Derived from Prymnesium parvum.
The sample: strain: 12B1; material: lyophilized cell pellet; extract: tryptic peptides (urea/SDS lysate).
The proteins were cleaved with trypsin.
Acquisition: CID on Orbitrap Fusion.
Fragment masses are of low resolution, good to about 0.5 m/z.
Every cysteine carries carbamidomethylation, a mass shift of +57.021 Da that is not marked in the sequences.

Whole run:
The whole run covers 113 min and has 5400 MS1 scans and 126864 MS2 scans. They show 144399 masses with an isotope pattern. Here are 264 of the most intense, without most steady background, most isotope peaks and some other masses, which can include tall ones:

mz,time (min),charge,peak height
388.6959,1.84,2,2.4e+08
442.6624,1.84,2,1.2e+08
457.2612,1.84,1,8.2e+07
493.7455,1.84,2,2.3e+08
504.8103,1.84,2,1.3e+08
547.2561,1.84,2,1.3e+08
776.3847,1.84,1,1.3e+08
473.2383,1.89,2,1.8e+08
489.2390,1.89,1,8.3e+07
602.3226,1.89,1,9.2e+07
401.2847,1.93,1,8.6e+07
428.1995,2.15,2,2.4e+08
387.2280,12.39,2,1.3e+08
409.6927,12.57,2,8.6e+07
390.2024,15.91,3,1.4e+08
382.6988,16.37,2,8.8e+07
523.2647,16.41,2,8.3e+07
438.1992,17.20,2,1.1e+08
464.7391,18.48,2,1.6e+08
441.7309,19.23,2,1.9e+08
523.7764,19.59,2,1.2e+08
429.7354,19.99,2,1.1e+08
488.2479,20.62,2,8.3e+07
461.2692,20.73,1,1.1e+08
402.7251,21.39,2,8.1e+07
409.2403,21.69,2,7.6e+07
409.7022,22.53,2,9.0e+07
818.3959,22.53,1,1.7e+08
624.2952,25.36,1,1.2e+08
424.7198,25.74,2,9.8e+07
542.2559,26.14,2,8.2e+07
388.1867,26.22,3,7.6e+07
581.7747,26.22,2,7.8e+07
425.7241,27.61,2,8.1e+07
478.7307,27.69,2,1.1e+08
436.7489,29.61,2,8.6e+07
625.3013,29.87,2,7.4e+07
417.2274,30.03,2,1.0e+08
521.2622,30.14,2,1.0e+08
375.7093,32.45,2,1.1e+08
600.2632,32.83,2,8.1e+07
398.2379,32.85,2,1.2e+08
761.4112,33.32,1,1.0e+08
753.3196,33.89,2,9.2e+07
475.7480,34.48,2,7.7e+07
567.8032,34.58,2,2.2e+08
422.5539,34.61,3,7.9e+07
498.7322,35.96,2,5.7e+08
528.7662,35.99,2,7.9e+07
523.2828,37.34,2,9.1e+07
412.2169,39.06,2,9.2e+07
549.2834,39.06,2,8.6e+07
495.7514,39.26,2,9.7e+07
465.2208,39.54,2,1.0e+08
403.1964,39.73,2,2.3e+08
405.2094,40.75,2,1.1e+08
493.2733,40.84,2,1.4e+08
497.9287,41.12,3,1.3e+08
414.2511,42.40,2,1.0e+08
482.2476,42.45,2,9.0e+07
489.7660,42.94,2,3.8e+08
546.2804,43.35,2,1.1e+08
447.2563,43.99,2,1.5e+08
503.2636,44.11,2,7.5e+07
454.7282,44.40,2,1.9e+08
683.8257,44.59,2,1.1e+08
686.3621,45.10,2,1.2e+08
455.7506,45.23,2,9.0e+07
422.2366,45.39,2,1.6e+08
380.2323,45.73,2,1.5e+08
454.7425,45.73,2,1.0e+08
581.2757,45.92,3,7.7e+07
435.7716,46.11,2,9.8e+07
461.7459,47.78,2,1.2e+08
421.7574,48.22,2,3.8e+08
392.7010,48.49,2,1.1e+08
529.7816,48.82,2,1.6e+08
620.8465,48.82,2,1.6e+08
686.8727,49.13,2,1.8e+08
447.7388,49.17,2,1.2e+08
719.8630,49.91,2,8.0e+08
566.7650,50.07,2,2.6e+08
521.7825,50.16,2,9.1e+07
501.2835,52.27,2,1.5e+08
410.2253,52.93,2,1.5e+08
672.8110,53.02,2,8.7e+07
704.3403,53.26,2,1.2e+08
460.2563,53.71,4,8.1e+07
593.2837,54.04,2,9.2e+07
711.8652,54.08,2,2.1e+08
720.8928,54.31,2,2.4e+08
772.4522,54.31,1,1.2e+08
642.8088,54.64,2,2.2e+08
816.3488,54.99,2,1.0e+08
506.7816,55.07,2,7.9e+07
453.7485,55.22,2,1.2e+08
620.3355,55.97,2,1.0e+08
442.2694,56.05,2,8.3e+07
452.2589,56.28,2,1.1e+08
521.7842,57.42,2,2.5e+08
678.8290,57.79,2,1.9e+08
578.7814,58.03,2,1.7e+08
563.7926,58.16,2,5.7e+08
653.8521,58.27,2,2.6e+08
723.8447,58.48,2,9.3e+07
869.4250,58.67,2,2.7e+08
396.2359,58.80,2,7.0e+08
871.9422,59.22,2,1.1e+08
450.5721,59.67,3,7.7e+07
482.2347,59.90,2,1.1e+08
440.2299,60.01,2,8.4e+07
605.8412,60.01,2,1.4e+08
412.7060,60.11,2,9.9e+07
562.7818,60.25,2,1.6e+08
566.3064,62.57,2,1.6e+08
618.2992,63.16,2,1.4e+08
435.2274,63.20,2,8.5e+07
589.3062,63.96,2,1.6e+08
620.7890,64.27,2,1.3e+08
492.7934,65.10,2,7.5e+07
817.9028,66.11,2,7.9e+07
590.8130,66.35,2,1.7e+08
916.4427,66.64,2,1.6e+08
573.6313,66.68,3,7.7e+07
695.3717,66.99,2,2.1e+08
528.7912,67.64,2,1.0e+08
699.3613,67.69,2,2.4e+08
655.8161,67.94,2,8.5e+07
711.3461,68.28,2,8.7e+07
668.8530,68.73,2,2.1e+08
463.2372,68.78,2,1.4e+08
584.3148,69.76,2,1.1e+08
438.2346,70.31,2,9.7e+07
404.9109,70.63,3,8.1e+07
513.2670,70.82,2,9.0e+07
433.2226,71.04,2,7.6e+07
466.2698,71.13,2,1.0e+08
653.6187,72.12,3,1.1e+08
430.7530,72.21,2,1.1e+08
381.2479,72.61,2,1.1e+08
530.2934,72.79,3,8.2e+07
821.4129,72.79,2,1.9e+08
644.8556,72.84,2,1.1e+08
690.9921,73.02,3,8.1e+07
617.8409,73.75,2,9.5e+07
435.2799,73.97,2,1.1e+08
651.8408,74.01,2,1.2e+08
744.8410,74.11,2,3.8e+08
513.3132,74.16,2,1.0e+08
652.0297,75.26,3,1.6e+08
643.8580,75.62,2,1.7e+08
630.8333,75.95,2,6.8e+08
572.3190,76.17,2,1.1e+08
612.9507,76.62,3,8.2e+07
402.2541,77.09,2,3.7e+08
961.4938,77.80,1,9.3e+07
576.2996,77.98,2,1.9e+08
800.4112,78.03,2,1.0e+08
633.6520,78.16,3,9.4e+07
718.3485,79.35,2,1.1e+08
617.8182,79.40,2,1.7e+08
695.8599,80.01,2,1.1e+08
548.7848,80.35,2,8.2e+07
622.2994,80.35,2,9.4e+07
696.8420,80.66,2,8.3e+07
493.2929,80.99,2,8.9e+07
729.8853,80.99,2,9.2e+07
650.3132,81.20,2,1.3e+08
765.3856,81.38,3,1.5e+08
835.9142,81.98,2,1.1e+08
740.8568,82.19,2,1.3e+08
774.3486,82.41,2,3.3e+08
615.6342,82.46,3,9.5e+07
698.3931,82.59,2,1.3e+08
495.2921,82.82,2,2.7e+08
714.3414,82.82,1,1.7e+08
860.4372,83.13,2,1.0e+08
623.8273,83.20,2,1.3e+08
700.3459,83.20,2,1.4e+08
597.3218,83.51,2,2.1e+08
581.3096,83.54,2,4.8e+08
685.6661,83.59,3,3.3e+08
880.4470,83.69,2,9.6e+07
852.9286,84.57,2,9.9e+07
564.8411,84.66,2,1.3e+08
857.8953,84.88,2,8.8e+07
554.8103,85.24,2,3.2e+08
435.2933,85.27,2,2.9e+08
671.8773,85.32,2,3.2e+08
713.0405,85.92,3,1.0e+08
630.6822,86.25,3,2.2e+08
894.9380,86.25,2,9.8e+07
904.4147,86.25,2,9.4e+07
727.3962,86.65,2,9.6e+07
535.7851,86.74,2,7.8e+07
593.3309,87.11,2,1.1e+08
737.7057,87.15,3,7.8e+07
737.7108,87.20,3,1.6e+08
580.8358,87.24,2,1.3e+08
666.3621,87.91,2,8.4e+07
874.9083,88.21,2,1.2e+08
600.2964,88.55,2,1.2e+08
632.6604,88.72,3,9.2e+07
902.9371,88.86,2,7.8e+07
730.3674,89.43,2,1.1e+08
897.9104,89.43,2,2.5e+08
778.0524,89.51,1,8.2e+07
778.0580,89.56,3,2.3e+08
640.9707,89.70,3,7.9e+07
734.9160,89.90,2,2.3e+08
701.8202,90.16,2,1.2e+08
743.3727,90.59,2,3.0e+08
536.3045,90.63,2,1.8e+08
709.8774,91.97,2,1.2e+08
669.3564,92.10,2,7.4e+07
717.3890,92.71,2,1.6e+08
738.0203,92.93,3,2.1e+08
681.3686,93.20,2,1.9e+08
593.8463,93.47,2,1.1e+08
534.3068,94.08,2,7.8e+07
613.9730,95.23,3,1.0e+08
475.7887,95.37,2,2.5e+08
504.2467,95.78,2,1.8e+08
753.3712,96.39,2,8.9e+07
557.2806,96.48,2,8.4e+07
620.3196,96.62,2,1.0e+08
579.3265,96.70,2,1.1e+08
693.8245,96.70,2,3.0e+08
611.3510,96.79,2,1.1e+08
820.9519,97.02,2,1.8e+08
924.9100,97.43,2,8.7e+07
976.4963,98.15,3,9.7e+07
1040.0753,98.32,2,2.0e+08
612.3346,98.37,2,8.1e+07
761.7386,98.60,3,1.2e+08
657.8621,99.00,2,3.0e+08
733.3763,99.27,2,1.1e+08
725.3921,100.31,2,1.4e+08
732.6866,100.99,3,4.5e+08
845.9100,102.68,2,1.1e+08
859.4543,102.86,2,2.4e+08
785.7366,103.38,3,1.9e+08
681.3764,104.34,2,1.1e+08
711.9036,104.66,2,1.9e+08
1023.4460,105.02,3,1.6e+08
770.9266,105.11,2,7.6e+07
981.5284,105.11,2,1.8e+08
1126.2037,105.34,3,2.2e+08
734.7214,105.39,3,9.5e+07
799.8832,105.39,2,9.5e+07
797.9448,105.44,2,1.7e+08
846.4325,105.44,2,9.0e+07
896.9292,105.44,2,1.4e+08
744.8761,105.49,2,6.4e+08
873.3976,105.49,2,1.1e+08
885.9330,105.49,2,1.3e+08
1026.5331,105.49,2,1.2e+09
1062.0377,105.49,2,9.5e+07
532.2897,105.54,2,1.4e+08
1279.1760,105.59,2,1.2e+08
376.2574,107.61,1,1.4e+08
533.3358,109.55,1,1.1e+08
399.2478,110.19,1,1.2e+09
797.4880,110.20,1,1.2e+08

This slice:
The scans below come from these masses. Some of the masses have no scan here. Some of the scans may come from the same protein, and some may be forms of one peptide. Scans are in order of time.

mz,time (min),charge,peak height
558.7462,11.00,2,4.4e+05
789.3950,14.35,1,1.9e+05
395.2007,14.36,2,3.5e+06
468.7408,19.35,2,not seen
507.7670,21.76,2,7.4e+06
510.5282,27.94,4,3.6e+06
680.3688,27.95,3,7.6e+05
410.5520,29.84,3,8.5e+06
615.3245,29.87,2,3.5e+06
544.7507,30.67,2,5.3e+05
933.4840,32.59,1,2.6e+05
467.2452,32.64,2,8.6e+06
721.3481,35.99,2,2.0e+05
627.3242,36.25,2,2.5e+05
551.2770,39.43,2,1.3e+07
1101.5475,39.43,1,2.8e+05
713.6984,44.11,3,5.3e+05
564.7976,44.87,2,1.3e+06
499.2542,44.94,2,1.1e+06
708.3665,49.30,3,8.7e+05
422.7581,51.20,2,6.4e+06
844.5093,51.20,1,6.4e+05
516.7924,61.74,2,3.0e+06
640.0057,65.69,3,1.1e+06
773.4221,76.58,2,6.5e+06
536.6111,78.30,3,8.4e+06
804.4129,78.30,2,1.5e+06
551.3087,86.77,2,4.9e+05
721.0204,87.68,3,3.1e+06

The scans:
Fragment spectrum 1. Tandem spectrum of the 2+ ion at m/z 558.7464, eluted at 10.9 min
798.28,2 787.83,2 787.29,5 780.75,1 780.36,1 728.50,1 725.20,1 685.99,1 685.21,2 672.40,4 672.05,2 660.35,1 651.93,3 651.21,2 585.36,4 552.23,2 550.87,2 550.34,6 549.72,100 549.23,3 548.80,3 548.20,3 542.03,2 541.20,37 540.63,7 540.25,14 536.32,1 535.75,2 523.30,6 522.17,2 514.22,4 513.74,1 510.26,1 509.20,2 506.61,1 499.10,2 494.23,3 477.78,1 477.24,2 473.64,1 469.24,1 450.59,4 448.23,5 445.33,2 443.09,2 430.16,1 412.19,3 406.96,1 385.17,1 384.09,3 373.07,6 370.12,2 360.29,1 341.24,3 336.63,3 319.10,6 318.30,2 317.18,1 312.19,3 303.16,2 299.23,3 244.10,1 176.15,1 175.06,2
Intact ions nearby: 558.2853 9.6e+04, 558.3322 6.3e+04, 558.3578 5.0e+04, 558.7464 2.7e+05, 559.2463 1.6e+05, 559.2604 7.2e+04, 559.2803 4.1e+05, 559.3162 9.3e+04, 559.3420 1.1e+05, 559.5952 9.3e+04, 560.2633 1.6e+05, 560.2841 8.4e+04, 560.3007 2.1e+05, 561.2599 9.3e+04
Proposed peptide: ESLDSHESGR
Assignment confidence: very high
Protein: Centrosomal protein of 162 kDa (AB1Y20_020749, A0AB34JYA7)
Peak identities: y3 (319.10); y4 (448.23); y5 (585.36); y6 (672.40); y6(2+) (336.63); y7 (787.29); y9(2+) (494.23); b4 (445.33); b3-H2O (312.19); b5-H2O (514.22); prec-H2O(2+) (549.72)

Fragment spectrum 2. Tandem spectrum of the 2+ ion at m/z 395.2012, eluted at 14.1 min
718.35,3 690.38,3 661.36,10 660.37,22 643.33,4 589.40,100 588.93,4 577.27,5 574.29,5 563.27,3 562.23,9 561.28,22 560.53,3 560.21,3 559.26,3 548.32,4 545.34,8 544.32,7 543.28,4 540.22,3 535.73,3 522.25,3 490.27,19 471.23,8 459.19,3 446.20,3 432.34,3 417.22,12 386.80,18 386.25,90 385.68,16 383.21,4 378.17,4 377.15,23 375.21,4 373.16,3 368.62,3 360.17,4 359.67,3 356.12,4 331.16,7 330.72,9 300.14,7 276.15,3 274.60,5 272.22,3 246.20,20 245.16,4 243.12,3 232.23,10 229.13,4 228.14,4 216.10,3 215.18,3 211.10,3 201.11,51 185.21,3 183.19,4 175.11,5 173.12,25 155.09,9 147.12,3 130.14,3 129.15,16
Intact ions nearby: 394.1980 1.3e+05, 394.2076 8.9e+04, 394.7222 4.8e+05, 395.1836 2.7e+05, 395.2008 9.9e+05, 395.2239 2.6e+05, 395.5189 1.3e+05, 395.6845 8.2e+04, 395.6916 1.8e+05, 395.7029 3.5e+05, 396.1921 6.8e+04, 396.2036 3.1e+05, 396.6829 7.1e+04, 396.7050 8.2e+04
Proposed peptide: AEVDEVK
Assignment confidence: very high
Protein: Centrosomal protein of 162 kDa (AB1Y20_020749, A0AB34JYA7)
Peak identities: y1 (147.12); y2 (246.20); y3 (375.21); y4 (490.27); y5 (589.40); y6 (718.35); b2 (201.11); b3 (300.14); b5 (544.32); b6 (643.33); y1-H2O (129.15); b2-H2O (183.19); a2 (173.12); a3 (272.22); prec-H2O(2+) (386.25)

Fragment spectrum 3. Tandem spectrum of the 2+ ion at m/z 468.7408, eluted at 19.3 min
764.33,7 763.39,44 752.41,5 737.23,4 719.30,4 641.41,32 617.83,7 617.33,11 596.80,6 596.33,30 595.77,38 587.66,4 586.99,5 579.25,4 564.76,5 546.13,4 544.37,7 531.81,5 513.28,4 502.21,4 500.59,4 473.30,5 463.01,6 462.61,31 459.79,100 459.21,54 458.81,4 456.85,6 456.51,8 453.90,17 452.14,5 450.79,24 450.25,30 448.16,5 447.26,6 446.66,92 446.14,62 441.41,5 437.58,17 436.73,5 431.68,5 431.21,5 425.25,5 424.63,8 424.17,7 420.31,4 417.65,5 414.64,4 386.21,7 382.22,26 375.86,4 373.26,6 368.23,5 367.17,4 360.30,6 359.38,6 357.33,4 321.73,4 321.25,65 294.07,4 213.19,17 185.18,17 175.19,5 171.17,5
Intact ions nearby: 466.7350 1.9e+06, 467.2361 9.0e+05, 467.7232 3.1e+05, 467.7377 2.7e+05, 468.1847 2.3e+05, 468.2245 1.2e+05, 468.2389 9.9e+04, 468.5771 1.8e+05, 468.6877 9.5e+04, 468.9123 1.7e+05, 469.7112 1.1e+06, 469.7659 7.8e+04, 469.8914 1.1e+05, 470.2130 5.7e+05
Proposed peptide: unassigned

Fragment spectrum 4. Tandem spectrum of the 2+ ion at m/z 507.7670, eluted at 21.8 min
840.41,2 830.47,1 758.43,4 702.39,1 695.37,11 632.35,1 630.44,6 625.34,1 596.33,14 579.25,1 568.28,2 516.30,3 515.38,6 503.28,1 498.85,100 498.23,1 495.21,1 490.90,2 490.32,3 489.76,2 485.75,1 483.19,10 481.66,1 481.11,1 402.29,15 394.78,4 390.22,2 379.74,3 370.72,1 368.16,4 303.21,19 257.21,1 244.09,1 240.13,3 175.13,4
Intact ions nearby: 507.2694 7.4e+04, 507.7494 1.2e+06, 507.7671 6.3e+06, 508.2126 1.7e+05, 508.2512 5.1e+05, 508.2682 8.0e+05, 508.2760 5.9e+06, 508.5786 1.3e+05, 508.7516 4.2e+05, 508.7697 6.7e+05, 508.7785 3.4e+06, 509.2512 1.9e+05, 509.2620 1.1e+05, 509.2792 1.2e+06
Proposed peptide: QQQDLVQR
Assignment confidence: very high
Protein: Centrosomal protein of 162 kDa (AB1Y20_020749, A0AB34JYA7)
Peak identities: y1 (175.13); y2 (303.21); y3 (402.29); y4 (515.38); y5 (630.44); y6 (758.43); y6(2+) (379.74); b7 (840.41); b2-NH3 (240.13); b3-NH3 (368.16); b4-NH3 (483.19); b5-NH3 (596.33); b6-NH3 (695.37); prec-H2O(2+) (498.85); y4 iso1 (516.30)

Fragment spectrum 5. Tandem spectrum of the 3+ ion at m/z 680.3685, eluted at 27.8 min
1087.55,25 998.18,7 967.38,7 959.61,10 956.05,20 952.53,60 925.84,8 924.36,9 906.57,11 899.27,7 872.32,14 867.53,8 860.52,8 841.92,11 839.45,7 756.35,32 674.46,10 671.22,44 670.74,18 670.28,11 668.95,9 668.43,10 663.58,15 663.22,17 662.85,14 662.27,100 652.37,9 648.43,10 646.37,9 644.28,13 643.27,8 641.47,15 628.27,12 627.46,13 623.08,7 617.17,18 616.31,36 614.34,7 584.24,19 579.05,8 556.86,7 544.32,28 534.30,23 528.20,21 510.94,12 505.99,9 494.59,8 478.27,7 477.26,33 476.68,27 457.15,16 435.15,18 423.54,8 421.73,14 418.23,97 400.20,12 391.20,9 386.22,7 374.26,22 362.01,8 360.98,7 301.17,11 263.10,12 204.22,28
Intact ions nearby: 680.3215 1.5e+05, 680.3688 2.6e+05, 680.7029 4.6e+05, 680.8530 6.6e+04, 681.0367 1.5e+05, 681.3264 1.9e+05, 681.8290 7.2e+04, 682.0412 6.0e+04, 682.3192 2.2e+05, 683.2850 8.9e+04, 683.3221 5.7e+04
Proposed peptide: KVEEKEESKPVEVPQGVK
Assignment confidence: very high
Protein: Centrosomal protein of 162 kDa (AB1Y20_020749, A0AB34JYA7)
Peak identities: y5 (528.20); y6 (627.46); y7 (756.35); y9 (952.53); y9(2+) (477.26); y10(3+) (360.98); y15(2+) (841.92); y16(2+) (906.57); y17(2+) (956.05); b5 (614.34); b7 (872.32); b9 (1087.55); b9(2+) (544.32); prec-H2O(3+) (674.46)

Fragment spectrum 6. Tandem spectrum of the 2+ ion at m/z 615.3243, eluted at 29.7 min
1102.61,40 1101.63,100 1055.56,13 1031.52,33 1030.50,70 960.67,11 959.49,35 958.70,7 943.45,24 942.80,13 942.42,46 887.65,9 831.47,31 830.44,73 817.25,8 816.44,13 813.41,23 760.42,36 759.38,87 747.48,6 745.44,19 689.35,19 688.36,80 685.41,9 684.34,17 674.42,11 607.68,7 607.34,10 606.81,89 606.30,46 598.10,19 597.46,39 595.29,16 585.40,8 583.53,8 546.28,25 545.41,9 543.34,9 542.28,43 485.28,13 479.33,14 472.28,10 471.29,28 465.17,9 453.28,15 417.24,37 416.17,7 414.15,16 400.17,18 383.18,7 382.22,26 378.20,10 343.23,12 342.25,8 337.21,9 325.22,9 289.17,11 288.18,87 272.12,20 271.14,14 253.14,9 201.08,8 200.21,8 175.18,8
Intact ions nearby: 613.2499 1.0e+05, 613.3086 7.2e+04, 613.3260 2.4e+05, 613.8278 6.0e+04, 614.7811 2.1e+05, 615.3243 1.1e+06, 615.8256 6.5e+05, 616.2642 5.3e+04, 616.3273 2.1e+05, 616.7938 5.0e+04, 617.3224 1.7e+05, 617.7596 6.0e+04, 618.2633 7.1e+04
Proposed peptide: KAAEAAAAEELR
Assignment confidence: very high
Protein: Centrosomal protein of 162 kDa (AB1Y20_020749, A0AB34JYA7)
Peak identities: y1 (175.18); y2 (288.18); y3 (417.24); y4 (546.28); y6 (688.36); y7 (759.38); y8 (830.44); y8(2+) (416.17); y9 (959.49); y10 (1030.50); y11 (1101.63); b2 (200.21); b3 (271.14); b4 (400.17); b5 (471.29); b6 (542.28); b8 (684.34); b9 (813.41); b10 (942.42); b11 (1055.56); b3-H2O (253.14); b4-H2O (382.22); b5-H2O (453.28); b7-H2O (595.29); a7 (585.40); prec-H2O(2+) (606.30); b5 iso1 (472.28); b6 iso1 (543.34); b8 iso1 (685.41); y6 iso1 (689.35); y7 iso1 (760.42); y8 iso1 (831.47); y9 iso1 (960.67); y10 iso1 (1031.52); y11 iso1 (1102.61)

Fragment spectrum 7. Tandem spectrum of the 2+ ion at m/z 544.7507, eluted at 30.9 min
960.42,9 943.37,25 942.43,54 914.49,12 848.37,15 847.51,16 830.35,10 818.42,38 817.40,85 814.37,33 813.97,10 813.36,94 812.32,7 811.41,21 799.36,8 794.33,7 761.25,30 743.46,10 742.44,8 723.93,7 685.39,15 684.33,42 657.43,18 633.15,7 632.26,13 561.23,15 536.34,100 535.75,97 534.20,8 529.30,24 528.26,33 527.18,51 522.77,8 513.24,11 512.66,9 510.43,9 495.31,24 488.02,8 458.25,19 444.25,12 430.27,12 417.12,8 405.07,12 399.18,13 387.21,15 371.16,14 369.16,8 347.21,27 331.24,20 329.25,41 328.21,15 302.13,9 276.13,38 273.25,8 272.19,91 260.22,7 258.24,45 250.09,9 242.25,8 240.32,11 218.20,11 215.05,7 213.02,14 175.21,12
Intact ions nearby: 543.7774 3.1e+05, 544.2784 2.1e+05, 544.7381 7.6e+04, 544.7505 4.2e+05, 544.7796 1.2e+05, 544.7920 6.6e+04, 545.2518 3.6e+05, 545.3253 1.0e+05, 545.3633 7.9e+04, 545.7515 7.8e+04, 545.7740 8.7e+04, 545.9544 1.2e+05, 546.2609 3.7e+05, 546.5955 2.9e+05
Proposed peptide: RDPWEEEK
Assignment confidence: very high
Protein: Centrosomal protein of 162 kDa (AB1Y20_020749, A0AB34JYA7)
Peak identities: y2 (276.13); y4 (534.20); y6 (817.40); b2 (272.19); b3 (369.16); b5 (684.33); b6 (813.36); b7 (942.43); y3-H2O (387.21); y6-H2O (799.36); prec-H2O(2+) (535.75); b5 iso1 (685.39); y6 iso1 (818.42); b7 iso1 (943.37)

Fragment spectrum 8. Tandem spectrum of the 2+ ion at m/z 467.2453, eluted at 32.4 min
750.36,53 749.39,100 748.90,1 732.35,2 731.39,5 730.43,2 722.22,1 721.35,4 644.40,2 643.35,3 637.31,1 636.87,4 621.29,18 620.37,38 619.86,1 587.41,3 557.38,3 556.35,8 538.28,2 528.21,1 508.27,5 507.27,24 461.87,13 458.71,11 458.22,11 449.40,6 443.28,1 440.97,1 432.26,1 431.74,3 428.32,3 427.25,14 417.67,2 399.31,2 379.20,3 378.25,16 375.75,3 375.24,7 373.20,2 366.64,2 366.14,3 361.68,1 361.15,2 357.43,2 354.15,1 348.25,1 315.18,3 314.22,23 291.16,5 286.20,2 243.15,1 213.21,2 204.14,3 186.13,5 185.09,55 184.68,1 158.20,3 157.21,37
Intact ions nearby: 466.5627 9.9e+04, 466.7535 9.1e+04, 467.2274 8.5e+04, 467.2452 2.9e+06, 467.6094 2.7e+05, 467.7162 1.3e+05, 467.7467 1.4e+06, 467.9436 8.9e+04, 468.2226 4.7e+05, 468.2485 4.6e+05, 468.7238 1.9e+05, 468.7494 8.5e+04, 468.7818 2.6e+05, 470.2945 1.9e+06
Proposed peptide: ALELESSGK
Assignment confidence: very high
Protein: Centrosomal protein of 162 kDa (AB1Y20_020749, A0AB34JYA7)
Peak identities: y2 (204.14); y3 (291.16); y4 (378.25); y5 (507.27); y6 (620.37); y7 (749.39); y7(2+) (375.24); y8(2+) (431.74); b2 (185.09); b3 (314.22); b4 (427.25); b5 (556.35); b6 (643.35); y4-NH3 (361.15); y7-H2O (731.39); a2 (157.21); prec-H2O(2+) (458.22); y4 iso1 (379.20); b4 iso1 (428.32); y5 iso1 (508.27); b5 iso1 (557.38); y6 iso1 (621.29); y7 iso1 (750.36)

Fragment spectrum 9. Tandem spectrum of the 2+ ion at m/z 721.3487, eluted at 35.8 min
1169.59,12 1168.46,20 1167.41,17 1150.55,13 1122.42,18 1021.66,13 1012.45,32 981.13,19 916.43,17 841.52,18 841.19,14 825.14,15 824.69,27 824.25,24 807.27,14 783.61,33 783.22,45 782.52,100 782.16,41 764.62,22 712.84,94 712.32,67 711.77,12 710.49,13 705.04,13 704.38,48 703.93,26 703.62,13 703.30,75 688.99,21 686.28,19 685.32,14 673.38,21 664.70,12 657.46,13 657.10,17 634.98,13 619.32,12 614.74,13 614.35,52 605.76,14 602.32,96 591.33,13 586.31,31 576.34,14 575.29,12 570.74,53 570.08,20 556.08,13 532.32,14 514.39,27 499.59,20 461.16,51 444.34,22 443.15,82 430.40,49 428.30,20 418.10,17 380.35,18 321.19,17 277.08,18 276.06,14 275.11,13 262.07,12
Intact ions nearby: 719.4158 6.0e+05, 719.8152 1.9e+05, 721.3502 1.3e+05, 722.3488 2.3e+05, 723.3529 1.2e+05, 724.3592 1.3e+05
Proposed peptide: [Acetyl]-METGAKPAPSPGEK
Assignment confidence: very high
Protein: Menorin-like domain-containing protein (AB1Y20_020562, A0AB34JXJ7)
Peak identities: y2 (276.06); y4 (430.40); y6 (614.35); y7 (685.32); y8 (782.52); y12(2+) (570.74); y13(2+) (634.98); b4 (461.16); b5 (532.32); b10 (1012.45); b4-H2O (443.15); a2 (275.11); prec-H2O(2+) (712.32); b4-H2O iso1 (444.34)

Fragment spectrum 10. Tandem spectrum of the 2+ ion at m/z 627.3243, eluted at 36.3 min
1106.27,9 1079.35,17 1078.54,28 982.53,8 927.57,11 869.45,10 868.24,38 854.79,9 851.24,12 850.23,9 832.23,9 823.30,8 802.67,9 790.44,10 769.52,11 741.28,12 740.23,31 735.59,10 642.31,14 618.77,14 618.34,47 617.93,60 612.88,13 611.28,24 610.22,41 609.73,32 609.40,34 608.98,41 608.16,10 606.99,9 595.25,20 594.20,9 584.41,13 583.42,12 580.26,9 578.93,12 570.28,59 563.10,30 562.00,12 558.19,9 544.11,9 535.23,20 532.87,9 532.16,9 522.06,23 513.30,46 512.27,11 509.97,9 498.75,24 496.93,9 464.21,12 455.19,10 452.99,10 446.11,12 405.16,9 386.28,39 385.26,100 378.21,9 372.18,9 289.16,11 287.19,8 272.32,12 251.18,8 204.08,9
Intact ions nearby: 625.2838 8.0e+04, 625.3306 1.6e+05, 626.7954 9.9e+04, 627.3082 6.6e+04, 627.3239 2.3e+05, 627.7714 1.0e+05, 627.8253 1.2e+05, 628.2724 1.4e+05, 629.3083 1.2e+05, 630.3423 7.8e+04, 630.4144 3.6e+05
Proposed peptide: [Gln->pyro-Glu]-QSSNLVEQLPR
Assignment confidence: moderate
Protein: Kinesin-like protein (AB1Y20_002352, A0AB34JAN8), if the peptide is right
Peak identities: y3 (385.26); y4 (513.30); y5 (642.31); b9 (982.53); b6-H2O (594.20); b6-NH3 (595.25); a4 (372.18); prec-H2O(2+) (617.93)

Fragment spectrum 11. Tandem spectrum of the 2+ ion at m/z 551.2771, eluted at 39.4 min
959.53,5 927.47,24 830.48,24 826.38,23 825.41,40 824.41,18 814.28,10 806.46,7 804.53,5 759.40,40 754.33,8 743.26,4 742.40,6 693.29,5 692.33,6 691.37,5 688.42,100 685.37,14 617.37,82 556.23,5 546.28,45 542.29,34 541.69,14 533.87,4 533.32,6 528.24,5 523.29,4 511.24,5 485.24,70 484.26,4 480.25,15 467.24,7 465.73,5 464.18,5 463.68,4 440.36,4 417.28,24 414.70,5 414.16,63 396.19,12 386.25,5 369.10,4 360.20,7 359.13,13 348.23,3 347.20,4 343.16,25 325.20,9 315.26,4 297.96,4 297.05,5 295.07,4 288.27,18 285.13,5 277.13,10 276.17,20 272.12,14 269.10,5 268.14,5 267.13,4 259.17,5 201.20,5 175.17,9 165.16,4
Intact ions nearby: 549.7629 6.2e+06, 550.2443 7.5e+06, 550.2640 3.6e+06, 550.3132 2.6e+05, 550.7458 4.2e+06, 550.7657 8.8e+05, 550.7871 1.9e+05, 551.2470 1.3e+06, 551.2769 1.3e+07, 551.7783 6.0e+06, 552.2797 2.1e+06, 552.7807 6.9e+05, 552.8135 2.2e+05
Compared with scan 6, the neutral mass is about 128.09 Da lighter. Recurring here: that scan's y1, y2, y3, y4, y6, y7, y8 and y9. Shifted by that mass: scan 6's b4 to 272.12 (b3 here), b5 to 343.16 (b4 here), b6 to 414.16 (b5 here), b8 to 556.23 (b7 here), b9 to 685.37 (b8 here).
Proposed peptide: AAEAAAAEELR
Assignment confidence: very high
Protein: Centrosomal protein of 162 kDa (AB1Y20_020749, A0AB34JYA7)
Peak identities: y1 (175.17); y2 (288.27); y3 (417.28); y4 (546.28); y5 (617.37); y6 (688.42); y7 (759.40); y8 (830.48); y9 (959.53); y9(2+) (480.25); b3 (272.12); b4 (343.16); b5 (414.16); b6 (485.24); b7 (556.23); b8 (685.37); b9 (814.28); b10 (927.47); y7-NH3 (742.40); b4-H2O (325.20); b5-H2O (396.19); b6-H2O (467.24); a4 (315.26); a5 (386.25); prec-H2O(2+) (542.29); y7-NH3 iso1 (743.26)

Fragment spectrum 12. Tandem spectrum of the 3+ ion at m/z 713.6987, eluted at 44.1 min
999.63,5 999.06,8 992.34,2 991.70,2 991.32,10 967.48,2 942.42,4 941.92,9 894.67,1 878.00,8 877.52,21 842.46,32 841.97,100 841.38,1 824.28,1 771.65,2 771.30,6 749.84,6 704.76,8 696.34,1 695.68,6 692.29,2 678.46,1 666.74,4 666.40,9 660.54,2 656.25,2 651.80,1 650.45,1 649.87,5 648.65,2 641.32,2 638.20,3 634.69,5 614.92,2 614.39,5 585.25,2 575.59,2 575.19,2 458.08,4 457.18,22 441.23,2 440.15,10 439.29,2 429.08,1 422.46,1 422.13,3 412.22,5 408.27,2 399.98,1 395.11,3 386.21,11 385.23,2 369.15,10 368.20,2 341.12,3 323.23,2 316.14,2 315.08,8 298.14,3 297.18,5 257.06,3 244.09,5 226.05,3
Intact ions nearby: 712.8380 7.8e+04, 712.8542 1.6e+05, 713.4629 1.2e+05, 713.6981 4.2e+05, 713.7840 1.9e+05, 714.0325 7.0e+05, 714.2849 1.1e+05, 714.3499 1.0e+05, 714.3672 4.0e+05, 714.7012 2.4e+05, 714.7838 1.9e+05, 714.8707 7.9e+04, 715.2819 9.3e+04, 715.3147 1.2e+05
Proposed peptide: AANEAP[Oxidation]AAEAPSQSKPLLTEK
Assignment confidence: low
Protein: Centrosomal protein of 162 kDa (AB1Y20_020749, A0AB34JYA7), if the peptide is right
Peak identities: y11(2+) (614.39); y12(2+) (649.87); y14(2+) (749.84); y16(2+) (841.97); y17(2+) (877.52); y18(2+) (941.92); y19(2+) (999.06); y19(3+) (666.40); b3 (257.06); b4 (386.21); b5 (457.18); b14(2+) (656.25); b4-NH3 (369.15); b5-NH3 (440.15); b11-H2O (991.32); b5-NH3 iso1 (441.23); b5 iso1 (458.08)

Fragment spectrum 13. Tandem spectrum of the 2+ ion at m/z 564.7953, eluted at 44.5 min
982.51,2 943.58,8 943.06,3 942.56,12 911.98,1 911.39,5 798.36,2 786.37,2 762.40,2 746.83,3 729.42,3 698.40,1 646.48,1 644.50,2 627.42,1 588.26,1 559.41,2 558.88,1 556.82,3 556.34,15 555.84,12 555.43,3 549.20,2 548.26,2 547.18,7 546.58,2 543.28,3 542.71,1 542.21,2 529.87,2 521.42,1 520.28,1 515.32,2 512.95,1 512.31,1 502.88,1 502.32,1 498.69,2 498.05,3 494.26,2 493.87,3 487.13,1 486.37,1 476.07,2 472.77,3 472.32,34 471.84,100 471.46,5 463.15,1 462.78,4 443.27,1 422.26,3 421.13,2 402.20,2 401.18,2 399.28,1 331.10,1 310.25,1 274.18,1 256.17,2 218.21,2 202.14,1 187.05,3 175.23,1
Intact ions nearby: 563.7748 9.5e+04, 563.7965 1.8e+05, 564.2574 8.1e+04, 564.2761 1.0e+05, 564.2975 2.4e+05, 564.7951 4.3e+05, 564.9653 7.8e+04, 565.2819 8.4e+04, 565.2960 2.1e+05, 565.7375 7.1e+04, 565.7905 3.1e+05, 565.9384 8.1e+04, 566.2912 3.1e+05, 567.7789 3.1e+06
Proposed peptide: GEPNSELAIAK
Assignment confidence: very high
Protein: Centrosomal protein of 162 kDa (AB1Y20_020749, A0AB34JYA7)
Peak identities: y2 (218.21); y5 (515.32); y9 (942.56); y9(2+) (471.84); b2 (187.05); b9 (911.39); y9-H2O(2+) (462.78); a3 (256.17); prec-H2O(2+) (555.84)

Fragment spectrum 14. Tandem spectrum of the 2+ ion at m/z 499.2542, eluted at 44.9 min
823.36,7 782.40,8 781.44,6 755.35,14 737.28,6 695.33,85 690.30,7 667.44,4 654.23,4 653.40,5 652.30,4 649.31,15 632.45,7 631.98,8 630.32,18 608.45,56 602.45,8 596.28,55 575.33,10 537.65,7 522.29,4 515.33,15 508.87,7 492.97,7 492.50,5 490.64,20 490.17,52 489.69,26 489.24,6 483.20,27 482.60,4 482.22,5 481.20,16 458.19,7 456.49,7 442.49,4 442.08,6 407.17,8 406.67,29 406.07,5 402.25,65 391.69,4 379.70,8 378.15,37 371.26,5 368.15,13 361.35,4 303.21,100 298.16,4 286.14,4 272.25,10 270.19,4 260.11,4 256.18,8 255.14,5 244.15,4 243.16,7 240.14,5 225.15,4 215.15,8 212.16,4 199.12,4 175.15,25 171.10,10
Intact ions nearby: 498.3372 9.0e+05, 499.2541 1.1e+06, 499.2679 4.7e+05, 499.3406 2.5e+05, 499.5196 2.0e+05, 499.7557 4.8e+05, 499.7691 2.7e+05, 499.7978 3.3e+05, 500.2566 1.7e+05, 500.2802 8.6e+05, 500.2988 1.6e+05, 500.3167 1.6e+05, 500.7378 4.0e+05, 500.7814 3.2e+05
Compared with scan 4, the neutral mass is about 17.03 Da lighter. Recurring here: that scan's y1, y2, y3, y4, y5 and y6(2+). Shifted by that mass: scan 4's b7 to 823.36.
Proposed peptide: [Gln->pyro-Glu]-QQQDLVQR
Assignment confidence: very high
Protein: Centrosomal protein of 162 kDa (AB1Y20_020749, A0AB34JYA7)
Peak identities: y1 (175.15); y2 (303.21); y3 (402.25); y4 (515.33); y5 (630.32); y6(2+) (379.70); b2 (240.14); b3 (368.15); b4 (483.20); b5 (596.28); b6 (695.33); b7 (823.36); y2-NH3 (286.14); a2 (212.16); prec-H2O(2+) (490.17)

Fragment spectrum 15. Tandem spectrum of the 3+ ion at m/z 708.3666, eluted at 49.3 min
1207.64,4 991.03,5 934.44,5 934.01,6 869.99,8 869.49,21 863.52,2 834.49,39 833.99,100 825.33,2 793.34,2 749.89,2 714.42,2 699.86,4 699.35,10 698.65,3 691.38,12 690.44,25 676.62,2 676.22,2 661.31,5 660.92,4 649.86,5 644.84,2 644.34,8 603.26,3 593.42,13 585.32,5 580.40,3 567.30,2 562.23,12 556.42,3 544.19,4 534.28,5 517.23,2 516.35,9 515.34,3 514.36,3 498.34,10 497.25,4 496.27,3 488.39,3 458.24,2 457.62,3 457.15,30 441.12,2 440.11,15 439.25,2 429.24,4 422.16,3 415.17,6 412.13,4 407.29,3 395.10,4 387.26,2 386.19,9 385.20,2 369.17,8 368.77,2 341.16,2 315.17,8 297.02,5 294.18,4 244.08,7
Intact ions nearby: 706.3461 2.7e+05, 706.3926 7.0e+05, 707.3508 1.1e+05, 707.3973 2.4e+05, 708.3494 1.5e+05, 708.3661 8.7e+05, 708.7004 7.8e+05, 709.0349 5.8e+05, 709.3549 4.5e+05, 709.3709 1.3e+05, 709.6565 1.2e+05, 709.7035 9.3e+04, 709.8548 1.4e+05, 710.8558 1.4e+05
Proposed peptide: AANEAPAAEAPSQSKPLLTEK
Assignment confidence: very high
Protein: Centrosomal protein of 162 kDa (AB1Y20_020749, A0AB34JYA7)
Peak identities: y5 (603.26); y12(2+) (649.86); y13(2+) (714.42); y14(2+) (749.89); y16(2+) (833.99); y17(2+) (869.49); y18(2+) (934.01); y19(2+) (991.03); b4 (386.19); b5 (457.15); b9 (825.33); b11(2+) (497.25); y5-H2O (585.32); b4-NH3 (369.17); b5-H2O (439.25); b5-NH3 or b10-H2O(2+) (440.11); b4 iso1 (387.26)

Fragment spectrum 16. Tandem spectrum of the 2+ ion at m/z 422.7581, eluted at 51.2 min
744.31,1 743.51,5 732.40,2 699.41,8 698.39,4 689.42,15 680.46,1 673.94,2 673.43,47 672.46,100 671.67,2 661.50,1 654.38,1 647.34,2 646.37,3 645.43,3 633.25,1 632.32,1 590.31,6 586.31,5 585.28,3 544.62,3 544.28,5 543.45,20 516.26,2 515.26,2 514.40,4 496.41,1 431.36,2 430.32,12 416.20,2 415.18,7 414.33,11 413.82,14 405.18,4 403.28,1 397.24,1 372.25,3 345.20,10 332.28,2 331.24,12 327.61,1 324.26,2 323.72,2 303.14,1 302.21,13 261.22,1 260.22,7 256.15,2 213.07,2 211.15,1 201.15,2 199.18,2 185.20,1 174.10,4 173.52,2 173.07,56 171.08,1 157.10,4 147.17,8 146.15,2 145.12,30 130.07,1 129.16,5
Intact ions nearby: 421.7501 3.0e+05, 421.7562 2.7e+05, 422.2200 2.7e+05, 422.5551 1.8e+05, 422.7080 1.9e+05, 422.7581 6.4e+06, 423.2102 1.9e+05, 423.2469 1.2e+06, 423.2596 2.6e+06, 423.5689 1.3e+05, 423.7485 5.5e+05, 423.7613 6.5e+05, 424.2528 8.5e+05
Proposed peptide: TAELVALK
Assignment confidence: very high
Protein: Centrosomal protein of 162 kDa (AB1Y20_020749, A0AB34JYA7)
Peak identities: y1 (147.17); y2 (260.22); y3 (331.24); y4 (430.32); y5 (543.45); y6 (672.46); y7 (743.51); y7(2+) (372.25); b2 (173.07); b3 (302.21); b5 (514.40); b6 (585.28); b7 (698.39); y1-H2O (129.16); a2 (145.12); prec-H2O(2+) (413.82); y4 iso1 (431.36); y5 iso1 (544.28); y6 iso1 (673.43); y7 iso1 (744.31)

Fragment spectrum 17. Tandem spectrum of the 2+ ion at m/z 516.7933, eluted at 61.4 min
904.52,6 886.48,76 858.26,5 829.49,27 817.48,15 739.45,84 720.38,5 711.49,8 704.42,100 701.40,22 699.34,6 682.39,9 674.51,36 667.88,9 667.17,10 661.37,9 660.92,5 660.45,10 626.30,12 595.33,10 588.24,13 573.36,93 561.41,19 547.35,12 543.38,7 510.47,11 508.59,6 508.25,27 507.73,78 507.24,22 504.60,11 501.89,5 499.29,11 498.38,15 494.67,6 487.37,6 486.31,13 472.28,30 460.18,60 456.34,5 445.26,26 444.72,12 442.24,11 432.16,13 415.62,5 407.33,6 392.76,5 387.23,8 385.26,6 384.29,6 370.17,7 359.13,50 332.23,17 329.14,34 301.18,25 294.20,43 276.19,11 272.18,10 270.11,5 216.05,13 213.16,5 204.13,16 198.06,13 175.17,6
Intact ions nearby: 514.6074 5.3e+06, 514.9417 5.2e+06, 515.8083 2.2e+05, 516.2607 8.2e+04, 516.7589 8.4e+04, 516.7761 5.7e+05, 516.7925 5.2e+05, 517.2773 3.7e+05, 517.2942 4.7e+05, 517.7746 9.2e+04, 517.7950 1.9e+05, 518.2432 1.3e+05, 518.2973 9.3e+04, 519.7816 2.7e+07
Proposed peptide: RSDIPGLFK
Assignment confidence: moderate
Protein: Centrosomal protein of 162 kDa (AB1Y20_020749, A0AB34JYA7), if the peptide is right
Peak identities: y2 (294.20); y3 (407.33); y5 (561.41); y6 (674.51); b3 (359.13); b4 (472.28); b6 (626.30); b7 (739.45); b8 (886.48); y2-H2O (276.19); y5-H2O (543.38); a7 (711.49); prec-H2O(2+) (507.73)

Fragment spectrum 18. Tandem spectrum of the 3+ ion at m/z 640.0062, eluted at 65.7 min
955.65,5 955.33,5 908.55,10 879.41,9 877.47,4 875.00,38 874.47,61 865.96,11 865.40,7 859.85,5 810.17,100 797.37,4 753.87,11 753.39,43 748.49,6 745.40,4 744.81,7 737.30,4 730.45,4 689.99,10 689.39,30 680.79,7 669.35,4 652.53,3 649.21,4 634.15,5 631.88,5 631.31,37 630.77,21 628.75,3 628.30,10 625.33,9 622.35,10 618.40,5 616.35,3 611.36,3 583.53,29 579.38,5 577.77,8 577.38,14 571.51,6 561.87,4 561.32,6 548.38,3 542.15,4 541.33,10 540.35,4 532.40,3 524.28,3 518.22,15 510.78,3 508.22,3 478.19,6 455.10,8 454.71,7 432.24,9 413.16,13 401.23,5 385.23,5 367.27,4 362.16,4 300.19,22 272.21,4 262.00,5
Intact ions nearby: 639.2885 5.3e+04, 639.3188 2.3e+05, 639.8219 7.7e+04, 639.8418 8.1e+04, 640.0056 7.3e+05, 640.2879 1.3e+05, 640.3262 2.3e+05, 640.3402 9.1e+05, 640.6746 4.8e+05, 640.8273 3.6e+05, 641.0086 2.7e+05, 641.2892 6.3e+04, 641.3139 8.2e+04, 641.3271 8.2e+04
Proposed peptide: GLELQQQTSSLTIKEDK
Assignment confidence: very high
Protein: Centrosomal protein of 162 kDa (AB1Y20_020749, A0AB34JYA7)
Peak identities: y9(2+) (510.78); y10(2+) (561.32); y11(2+) (625.33); y12(2+) (689.39); y13(2+) (753.39); y14(2+) (810.17); y15(2+) (874.47); y15(3+) (583.53); b3 (300.19); b4 (413.16); b5 (541.33); b6 (669.35); b7 (797.37); b5-NH3 (524.28); a3 (272.21); b5 iso1 (542.15)

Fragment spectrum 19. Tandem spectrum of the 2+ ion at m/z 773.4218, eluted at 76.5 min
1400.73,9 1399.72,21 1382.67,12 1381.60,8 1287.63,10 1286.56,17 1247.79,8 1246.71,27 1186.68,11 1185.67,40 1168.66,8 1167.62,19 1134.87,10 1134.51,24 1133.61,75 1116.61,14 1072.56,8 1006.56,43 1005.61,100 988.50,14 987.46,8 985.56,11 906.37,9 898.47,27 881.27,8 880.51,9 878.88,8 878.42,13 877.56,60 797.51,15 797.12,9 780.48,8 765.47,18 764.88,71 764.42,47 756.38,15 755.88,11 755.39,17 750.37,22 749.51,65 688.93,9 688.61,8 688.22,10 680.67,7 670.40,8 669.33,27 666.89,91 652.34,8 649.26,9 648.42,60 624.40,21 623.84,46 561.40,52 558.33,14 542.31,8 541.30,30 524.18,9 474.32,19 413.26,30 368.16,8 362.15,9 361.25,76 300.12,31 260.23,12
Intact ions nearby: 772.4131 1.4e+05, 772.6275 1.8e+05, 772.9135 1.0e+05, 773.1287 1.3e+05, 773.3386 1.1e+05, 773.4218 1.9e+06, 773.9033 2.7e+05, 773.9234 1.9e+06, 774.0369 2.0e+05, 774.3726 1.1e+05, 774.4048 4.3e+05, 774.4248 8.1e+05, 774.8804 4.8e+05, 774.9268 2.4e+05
Against scan 18, this peptide measures about 372.17 Da lighter. Shared peaks include scan 18's b3, b4, b5, b6 and b7. Shifted by that mass, divided by the ion's charge: that scan's y14(2+) to 623.84 (y11(2+) here), y15(2+) to 688.61 (y12(2+) here).
Proposed peptide: GLELQQQTSSLTIK
Assignment confidence: very high
Protein: Centrosomal protein of 162 kDa (AB1Y20_020749, A0AB34JYA7)
Peak identities: y2 (260.23); y3 (361.25); y4 (474.32); y5 (561.40); y6 (648.42); y7 (749.51); y8 (877.56); y9 (1005.61); y10 (1133.61); y11 (1246.71); y11(2+) (623.84); y12(2+) (688.61); b3 (300.12); b4 (413.26); b5 (541.30); b6 (669.33); b7 (797.51); b8 (898.47); b9 (985.56); b10 (1072.56); b11 (1185.67); b12 (1286.56); b13 (1399.72); y9-H2O (987.46); y9-NH3 (988.50); y10-NH3 (1116.61); y10-H2O(2+) (558.33); b5-NH3 (524.18); b6-NH3 (652.34); b7-NH3 (780.48); b8-H2O (880.51); b11-H2O (1167.62); b13-H2O (1381.60); b13-NH3 (1382.67); prec-H2O(2+) (764.42); y3 iso1 (362.15); b5 iso1 (542.31); y6 iso1 (649.26); b6 iso1 (670.40); y7 iso1 (750.37); y8 iso1 (878.42); y9 iso1 (1006.56); y10 iso1 (1134.51); b11 iso1 (1186.68); y11 iso1 (1247.79); b12 iso1 (1287.63); b13 iso1 (1400.73)

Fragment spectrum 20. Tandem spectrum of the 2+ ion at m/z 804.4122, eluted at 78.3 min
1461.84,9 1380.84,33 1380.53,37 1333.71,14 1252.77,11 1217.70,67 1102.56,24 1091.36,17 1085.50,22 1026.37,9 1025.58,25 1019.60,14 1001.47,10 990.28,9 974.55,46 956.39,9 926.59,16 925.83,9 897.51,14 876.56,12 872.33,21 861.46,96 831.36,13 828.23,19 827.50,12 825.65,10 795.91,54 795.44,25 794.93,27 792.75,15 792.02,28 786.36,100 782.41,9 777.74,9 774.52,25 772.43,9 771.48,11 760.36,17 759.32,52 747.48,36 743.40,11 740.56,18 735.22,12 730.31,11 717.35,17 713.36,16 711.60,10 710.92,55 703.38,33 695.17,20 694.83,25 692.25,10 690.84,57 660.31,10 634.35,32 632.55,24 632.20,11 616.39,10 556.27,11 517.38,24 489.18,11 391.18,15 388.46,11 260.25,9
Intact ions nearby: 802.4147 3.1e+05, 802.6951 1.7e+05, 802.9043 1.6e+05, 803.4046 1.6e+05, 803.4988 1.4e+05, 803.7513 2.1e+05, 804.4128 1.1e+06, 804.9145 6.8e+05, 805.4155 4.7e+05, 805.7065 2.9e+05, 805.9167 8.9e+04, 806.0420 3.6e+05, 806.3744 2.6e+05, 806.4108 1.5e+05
Proposed peptide: NIYDQISAADELKK
Assignment confidence: very high
Protein: Centrosomal protein of 162 kDa (AB1Y20_020749, A0AB34JYA7)
Peak identities: y3 (388.46); y4 (517.38); y5 (632.55); y6 (703.38); y7 (774.52); y8 (861.46); y9 (974.55); y10 (1102.56); y11 (1217.70); y12 (1380.53); y12(2+) (690.84); b3 (391.18); b5 (634.35); b6 (747.48); b10 (1091.36); b12 (1333.71); b13 (1461.84); b4-NH3 (489.18); b5-H2O (616.39); b6-NH3 (730.31); prec-H2O(2+) (795.44)

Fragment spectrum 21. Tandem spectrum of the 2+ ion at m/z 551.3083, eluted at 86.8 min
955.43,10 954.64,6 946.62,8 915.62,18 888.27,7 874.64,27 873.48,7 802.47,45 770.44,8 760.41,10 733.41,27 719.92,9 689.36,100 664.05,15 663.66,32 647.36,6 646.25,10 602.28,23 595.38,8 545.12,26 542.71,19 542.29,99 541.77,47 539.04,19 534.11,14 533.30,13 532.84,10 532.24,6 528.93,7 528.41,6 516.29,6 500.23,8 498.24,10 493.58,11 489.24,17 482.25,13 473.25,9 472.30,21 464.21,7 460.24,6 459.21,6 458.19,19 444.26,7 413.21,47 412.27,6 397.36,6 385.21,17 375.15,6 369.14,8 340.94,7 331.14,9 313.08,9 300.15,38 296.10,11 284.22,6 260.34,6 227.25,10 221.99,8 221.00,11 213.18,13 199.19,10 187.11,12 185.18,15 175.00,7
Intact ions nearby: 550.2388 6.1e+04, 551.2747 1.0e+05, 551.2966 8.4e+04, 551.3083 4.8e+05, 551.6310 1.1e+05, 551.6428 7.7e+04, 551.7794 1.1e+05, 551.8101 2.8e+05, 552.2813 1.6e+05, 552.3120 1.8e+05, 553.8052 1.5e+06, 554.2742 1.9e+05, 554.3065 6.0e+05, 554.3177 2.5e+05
Proposed peptide: GELISLNDLK
Assignment confidence: very high
Protein: EF-hand domain-containing protein (AB1Y20_023324, A0AB34JFV4)
Peak identities: y2 (260.34); y3 (375.15); y4 (489.24); y5 (602.28); y6 (689.36); y7 (802.47); y8 (915.62); y8(2+) (458.19); b2 (187.11); b3 (300.15); b4 (413.21); b5 (500.23); b9 (955.43); b5-H2O (482.25); b6-H2O (595.38); a4 (385.21); a5 or y4-NH3 (472.30); prec-H2O(2+) (542.29)

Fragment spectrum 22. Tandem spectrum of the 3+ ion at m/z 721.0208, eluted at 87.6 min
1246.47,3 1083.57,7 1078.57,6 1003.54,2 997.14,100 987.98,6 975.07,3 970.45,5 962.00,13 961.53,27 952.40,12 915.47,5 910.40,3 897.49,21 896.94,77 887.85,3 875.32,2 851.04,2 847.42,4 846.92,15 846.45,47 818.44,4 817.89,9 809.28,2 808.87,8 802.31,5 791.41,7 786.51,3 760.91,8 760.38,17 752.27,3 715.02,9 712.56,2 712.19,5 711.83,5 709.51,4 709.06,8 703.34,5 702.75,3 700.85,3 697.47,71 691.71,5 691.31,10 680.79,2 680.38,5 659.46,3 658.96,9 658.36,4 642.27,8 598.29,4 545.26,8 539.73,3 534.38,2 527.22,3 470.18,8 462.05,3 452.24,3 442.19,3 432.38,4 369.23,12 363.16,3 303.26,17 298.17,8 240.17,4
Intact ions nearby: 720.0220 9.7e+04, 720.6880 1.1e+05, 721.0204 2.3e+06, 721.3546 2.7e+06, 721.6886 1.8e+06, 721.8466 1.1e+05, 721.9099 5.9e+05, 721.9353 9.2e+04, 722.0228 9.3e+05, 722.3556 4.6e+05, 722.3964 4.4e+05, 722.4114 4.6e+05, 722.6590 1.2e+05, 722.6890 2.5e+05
Proposed peptide: APAETGDCPALYEQLLEKR
Assignment confidence: very high
Protein: Centrosomal protein of 162 kDa (AB1Y20_020749, A0AB34JYA7)
Peak identities: y2 (303.26); y3 (432.38); y4 (545.26); y5 (658.36); y6 (786.51); y7 (915.47); y8 (1078.57); y11(2+) (680.38); y12(2+) (760.38); y13(2+) (817.89); y14(2+) (846.45); y15(2+) (896.94); y16(2+) (961.53); y17(2+) (997.14); y18(3+) (697.47); b3 (240.17); b4 (369.23); b5 (470.18); b6 (527.22); b7 (642.27); b8 (802.31); b10 (970.45); b11 (1083.57); b12 (1246.47); b5-H2O (452.24); b10-H2O or y16-H2O(2+) (952.40); prec-H2O(3+) (715.02)

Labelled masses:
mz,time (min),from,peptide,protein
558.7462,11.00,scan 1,ESLDSHESGR,Centrosomal protein of 162 kDa (A0AB34JYA7)
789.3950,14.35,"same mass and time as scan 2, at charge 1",AEVDEVK,Centrosomal protein of 162 kDa (A0AB34JYA7)
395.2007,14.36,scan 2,AEVDEVK,Centrosomal protein of 162 kDa (A0AB34JYA7)
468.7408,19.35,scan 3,unlabelled,-
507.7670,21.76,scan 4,QQQDLVQR,Centrosomal protein of 162 kDa (A0AB34JYA7)
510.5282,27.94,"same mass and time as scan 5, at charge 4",KVEEKEESKPVEVPQGVK,Centrosomal protein of 162 kDa (A0AB34JYA7)
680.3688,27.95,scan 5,KVEEKEESKPVEVPQGVK,Centrosomal protein of 162 kDa (A0AB34JYA7)
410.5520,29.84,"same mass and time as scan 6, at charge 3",KAAEAAAAEELR,Centrosomal protein of 162 kDa (A0AB34JYA7)
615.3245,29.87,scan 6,KAAEAAAAEELR,Centrosomal protein of 162 kDa (A0AB34JYA7)
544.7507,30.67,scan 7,RDPWEEEK,Centrosomal protein of 162 kDa (A0AB34JYA7)
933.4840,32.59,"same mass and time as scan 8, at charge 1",ALELESSGK,Centrosomal protein of 162 kDa (A0AB34JYA7)
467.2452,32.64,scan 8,ALELESSGK,Centrosomal protein of 162 kDa (A0AB34JYA7)
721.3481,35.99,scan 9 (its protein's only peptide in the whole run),[Acetyl]-METGAKPAPSPGEK,Menorin-like domain-containing protein (A0AB34JXJ7) (rests on one peptide)
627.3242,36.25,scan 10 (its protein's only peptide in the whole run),[Gln->pyro-Glu]-QSSNLVEQLPR (uncertain),"Kinesin-like protein (A0AB34JAN8), if the peptide is right (rests on one peptide)"
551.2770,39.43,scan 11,AAEAAAAEELR,Centrosomal protein of 162 kDa (A0AB34JYA7)
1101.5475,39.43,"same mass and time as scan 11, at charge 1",AAEAAAAEELR,Centrosomal protein of 162 kDa (A0AB34JYA7)
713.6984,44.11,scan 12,AANEAP[Oxidation]AAEAPSQSKPLLTEK (only a guess),"Centrosomal protein of 162 kDa (A0AB34JYA7), if the peptide is right"
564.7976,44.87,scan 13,GEPNSELAIAK,Centrosomal protein of 162 kDa (A0AB34JYA7)
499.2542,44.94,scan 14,[Gln->pyro-Glu]-QQQDLVQR,Centrosomal protein of 162 kDa (A0AB34JYA7)
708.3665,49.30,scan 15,AANEAPAAEAPSQSKPLLTEK,Centrosomal protein of 162 kDa (A0AB34JYA7)
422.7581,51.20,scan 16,TAELVALK,Centrosomal protein of 162 kDa (A0AB34JYA7)
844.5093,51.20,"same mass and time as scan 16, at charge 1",TAELVALK,Centrosomal protein of 162 kDa (A0AB34JYA7)
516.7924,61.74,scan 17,RSDIPGLFK (uncertain),"Centrosomal protein of 162 kDa (A0AB34JYA7), if the peptide is right"
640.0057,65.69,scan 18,GLELQQQTSSLTIKEDK,Centrosomal protein of 162 kDa (A0AB34JYA7)
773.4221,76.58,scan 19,GLELQQQTSSLTIK,Centrosomal protein of 162 kDa (A0AB34JYA7)
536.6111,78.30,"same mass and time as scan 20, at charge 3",NIYDQISAADELKK,Centrosomal protein of 162 kDa (A0AB34JYA7)
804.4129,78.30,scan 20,NIYDQISAADELKK,Centrosomal protein of 162 kDa (A0AB34JYA7)
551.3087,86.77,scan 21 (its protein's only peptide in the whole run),GELISLNDLK,EF-hand domain-containing protein (A0AB34JFV4) (rests on one peptide)
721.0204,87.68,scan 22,APAETGDCPALYEQLLEKR,Centrosomal protein of 162 kDa (A0AB34JYA7)

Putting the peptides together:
- Scans 1, 2, 4, 5, 6, 7, 8, 11, 13, 14, 15, 16, 18, 19, 20 and 22: 15 peptides of Centrosomal protein of 162 kDa (AB1Y20_020749, A0AB34JYA7). These scans cover residues 8-28, 64-84, 103-124, 143-159, 203-210, 218-224, 309-316, 333-350, 409-427, 475-486 and 490-498 of its 799 residues. Scans 12 and 17 may belong here too.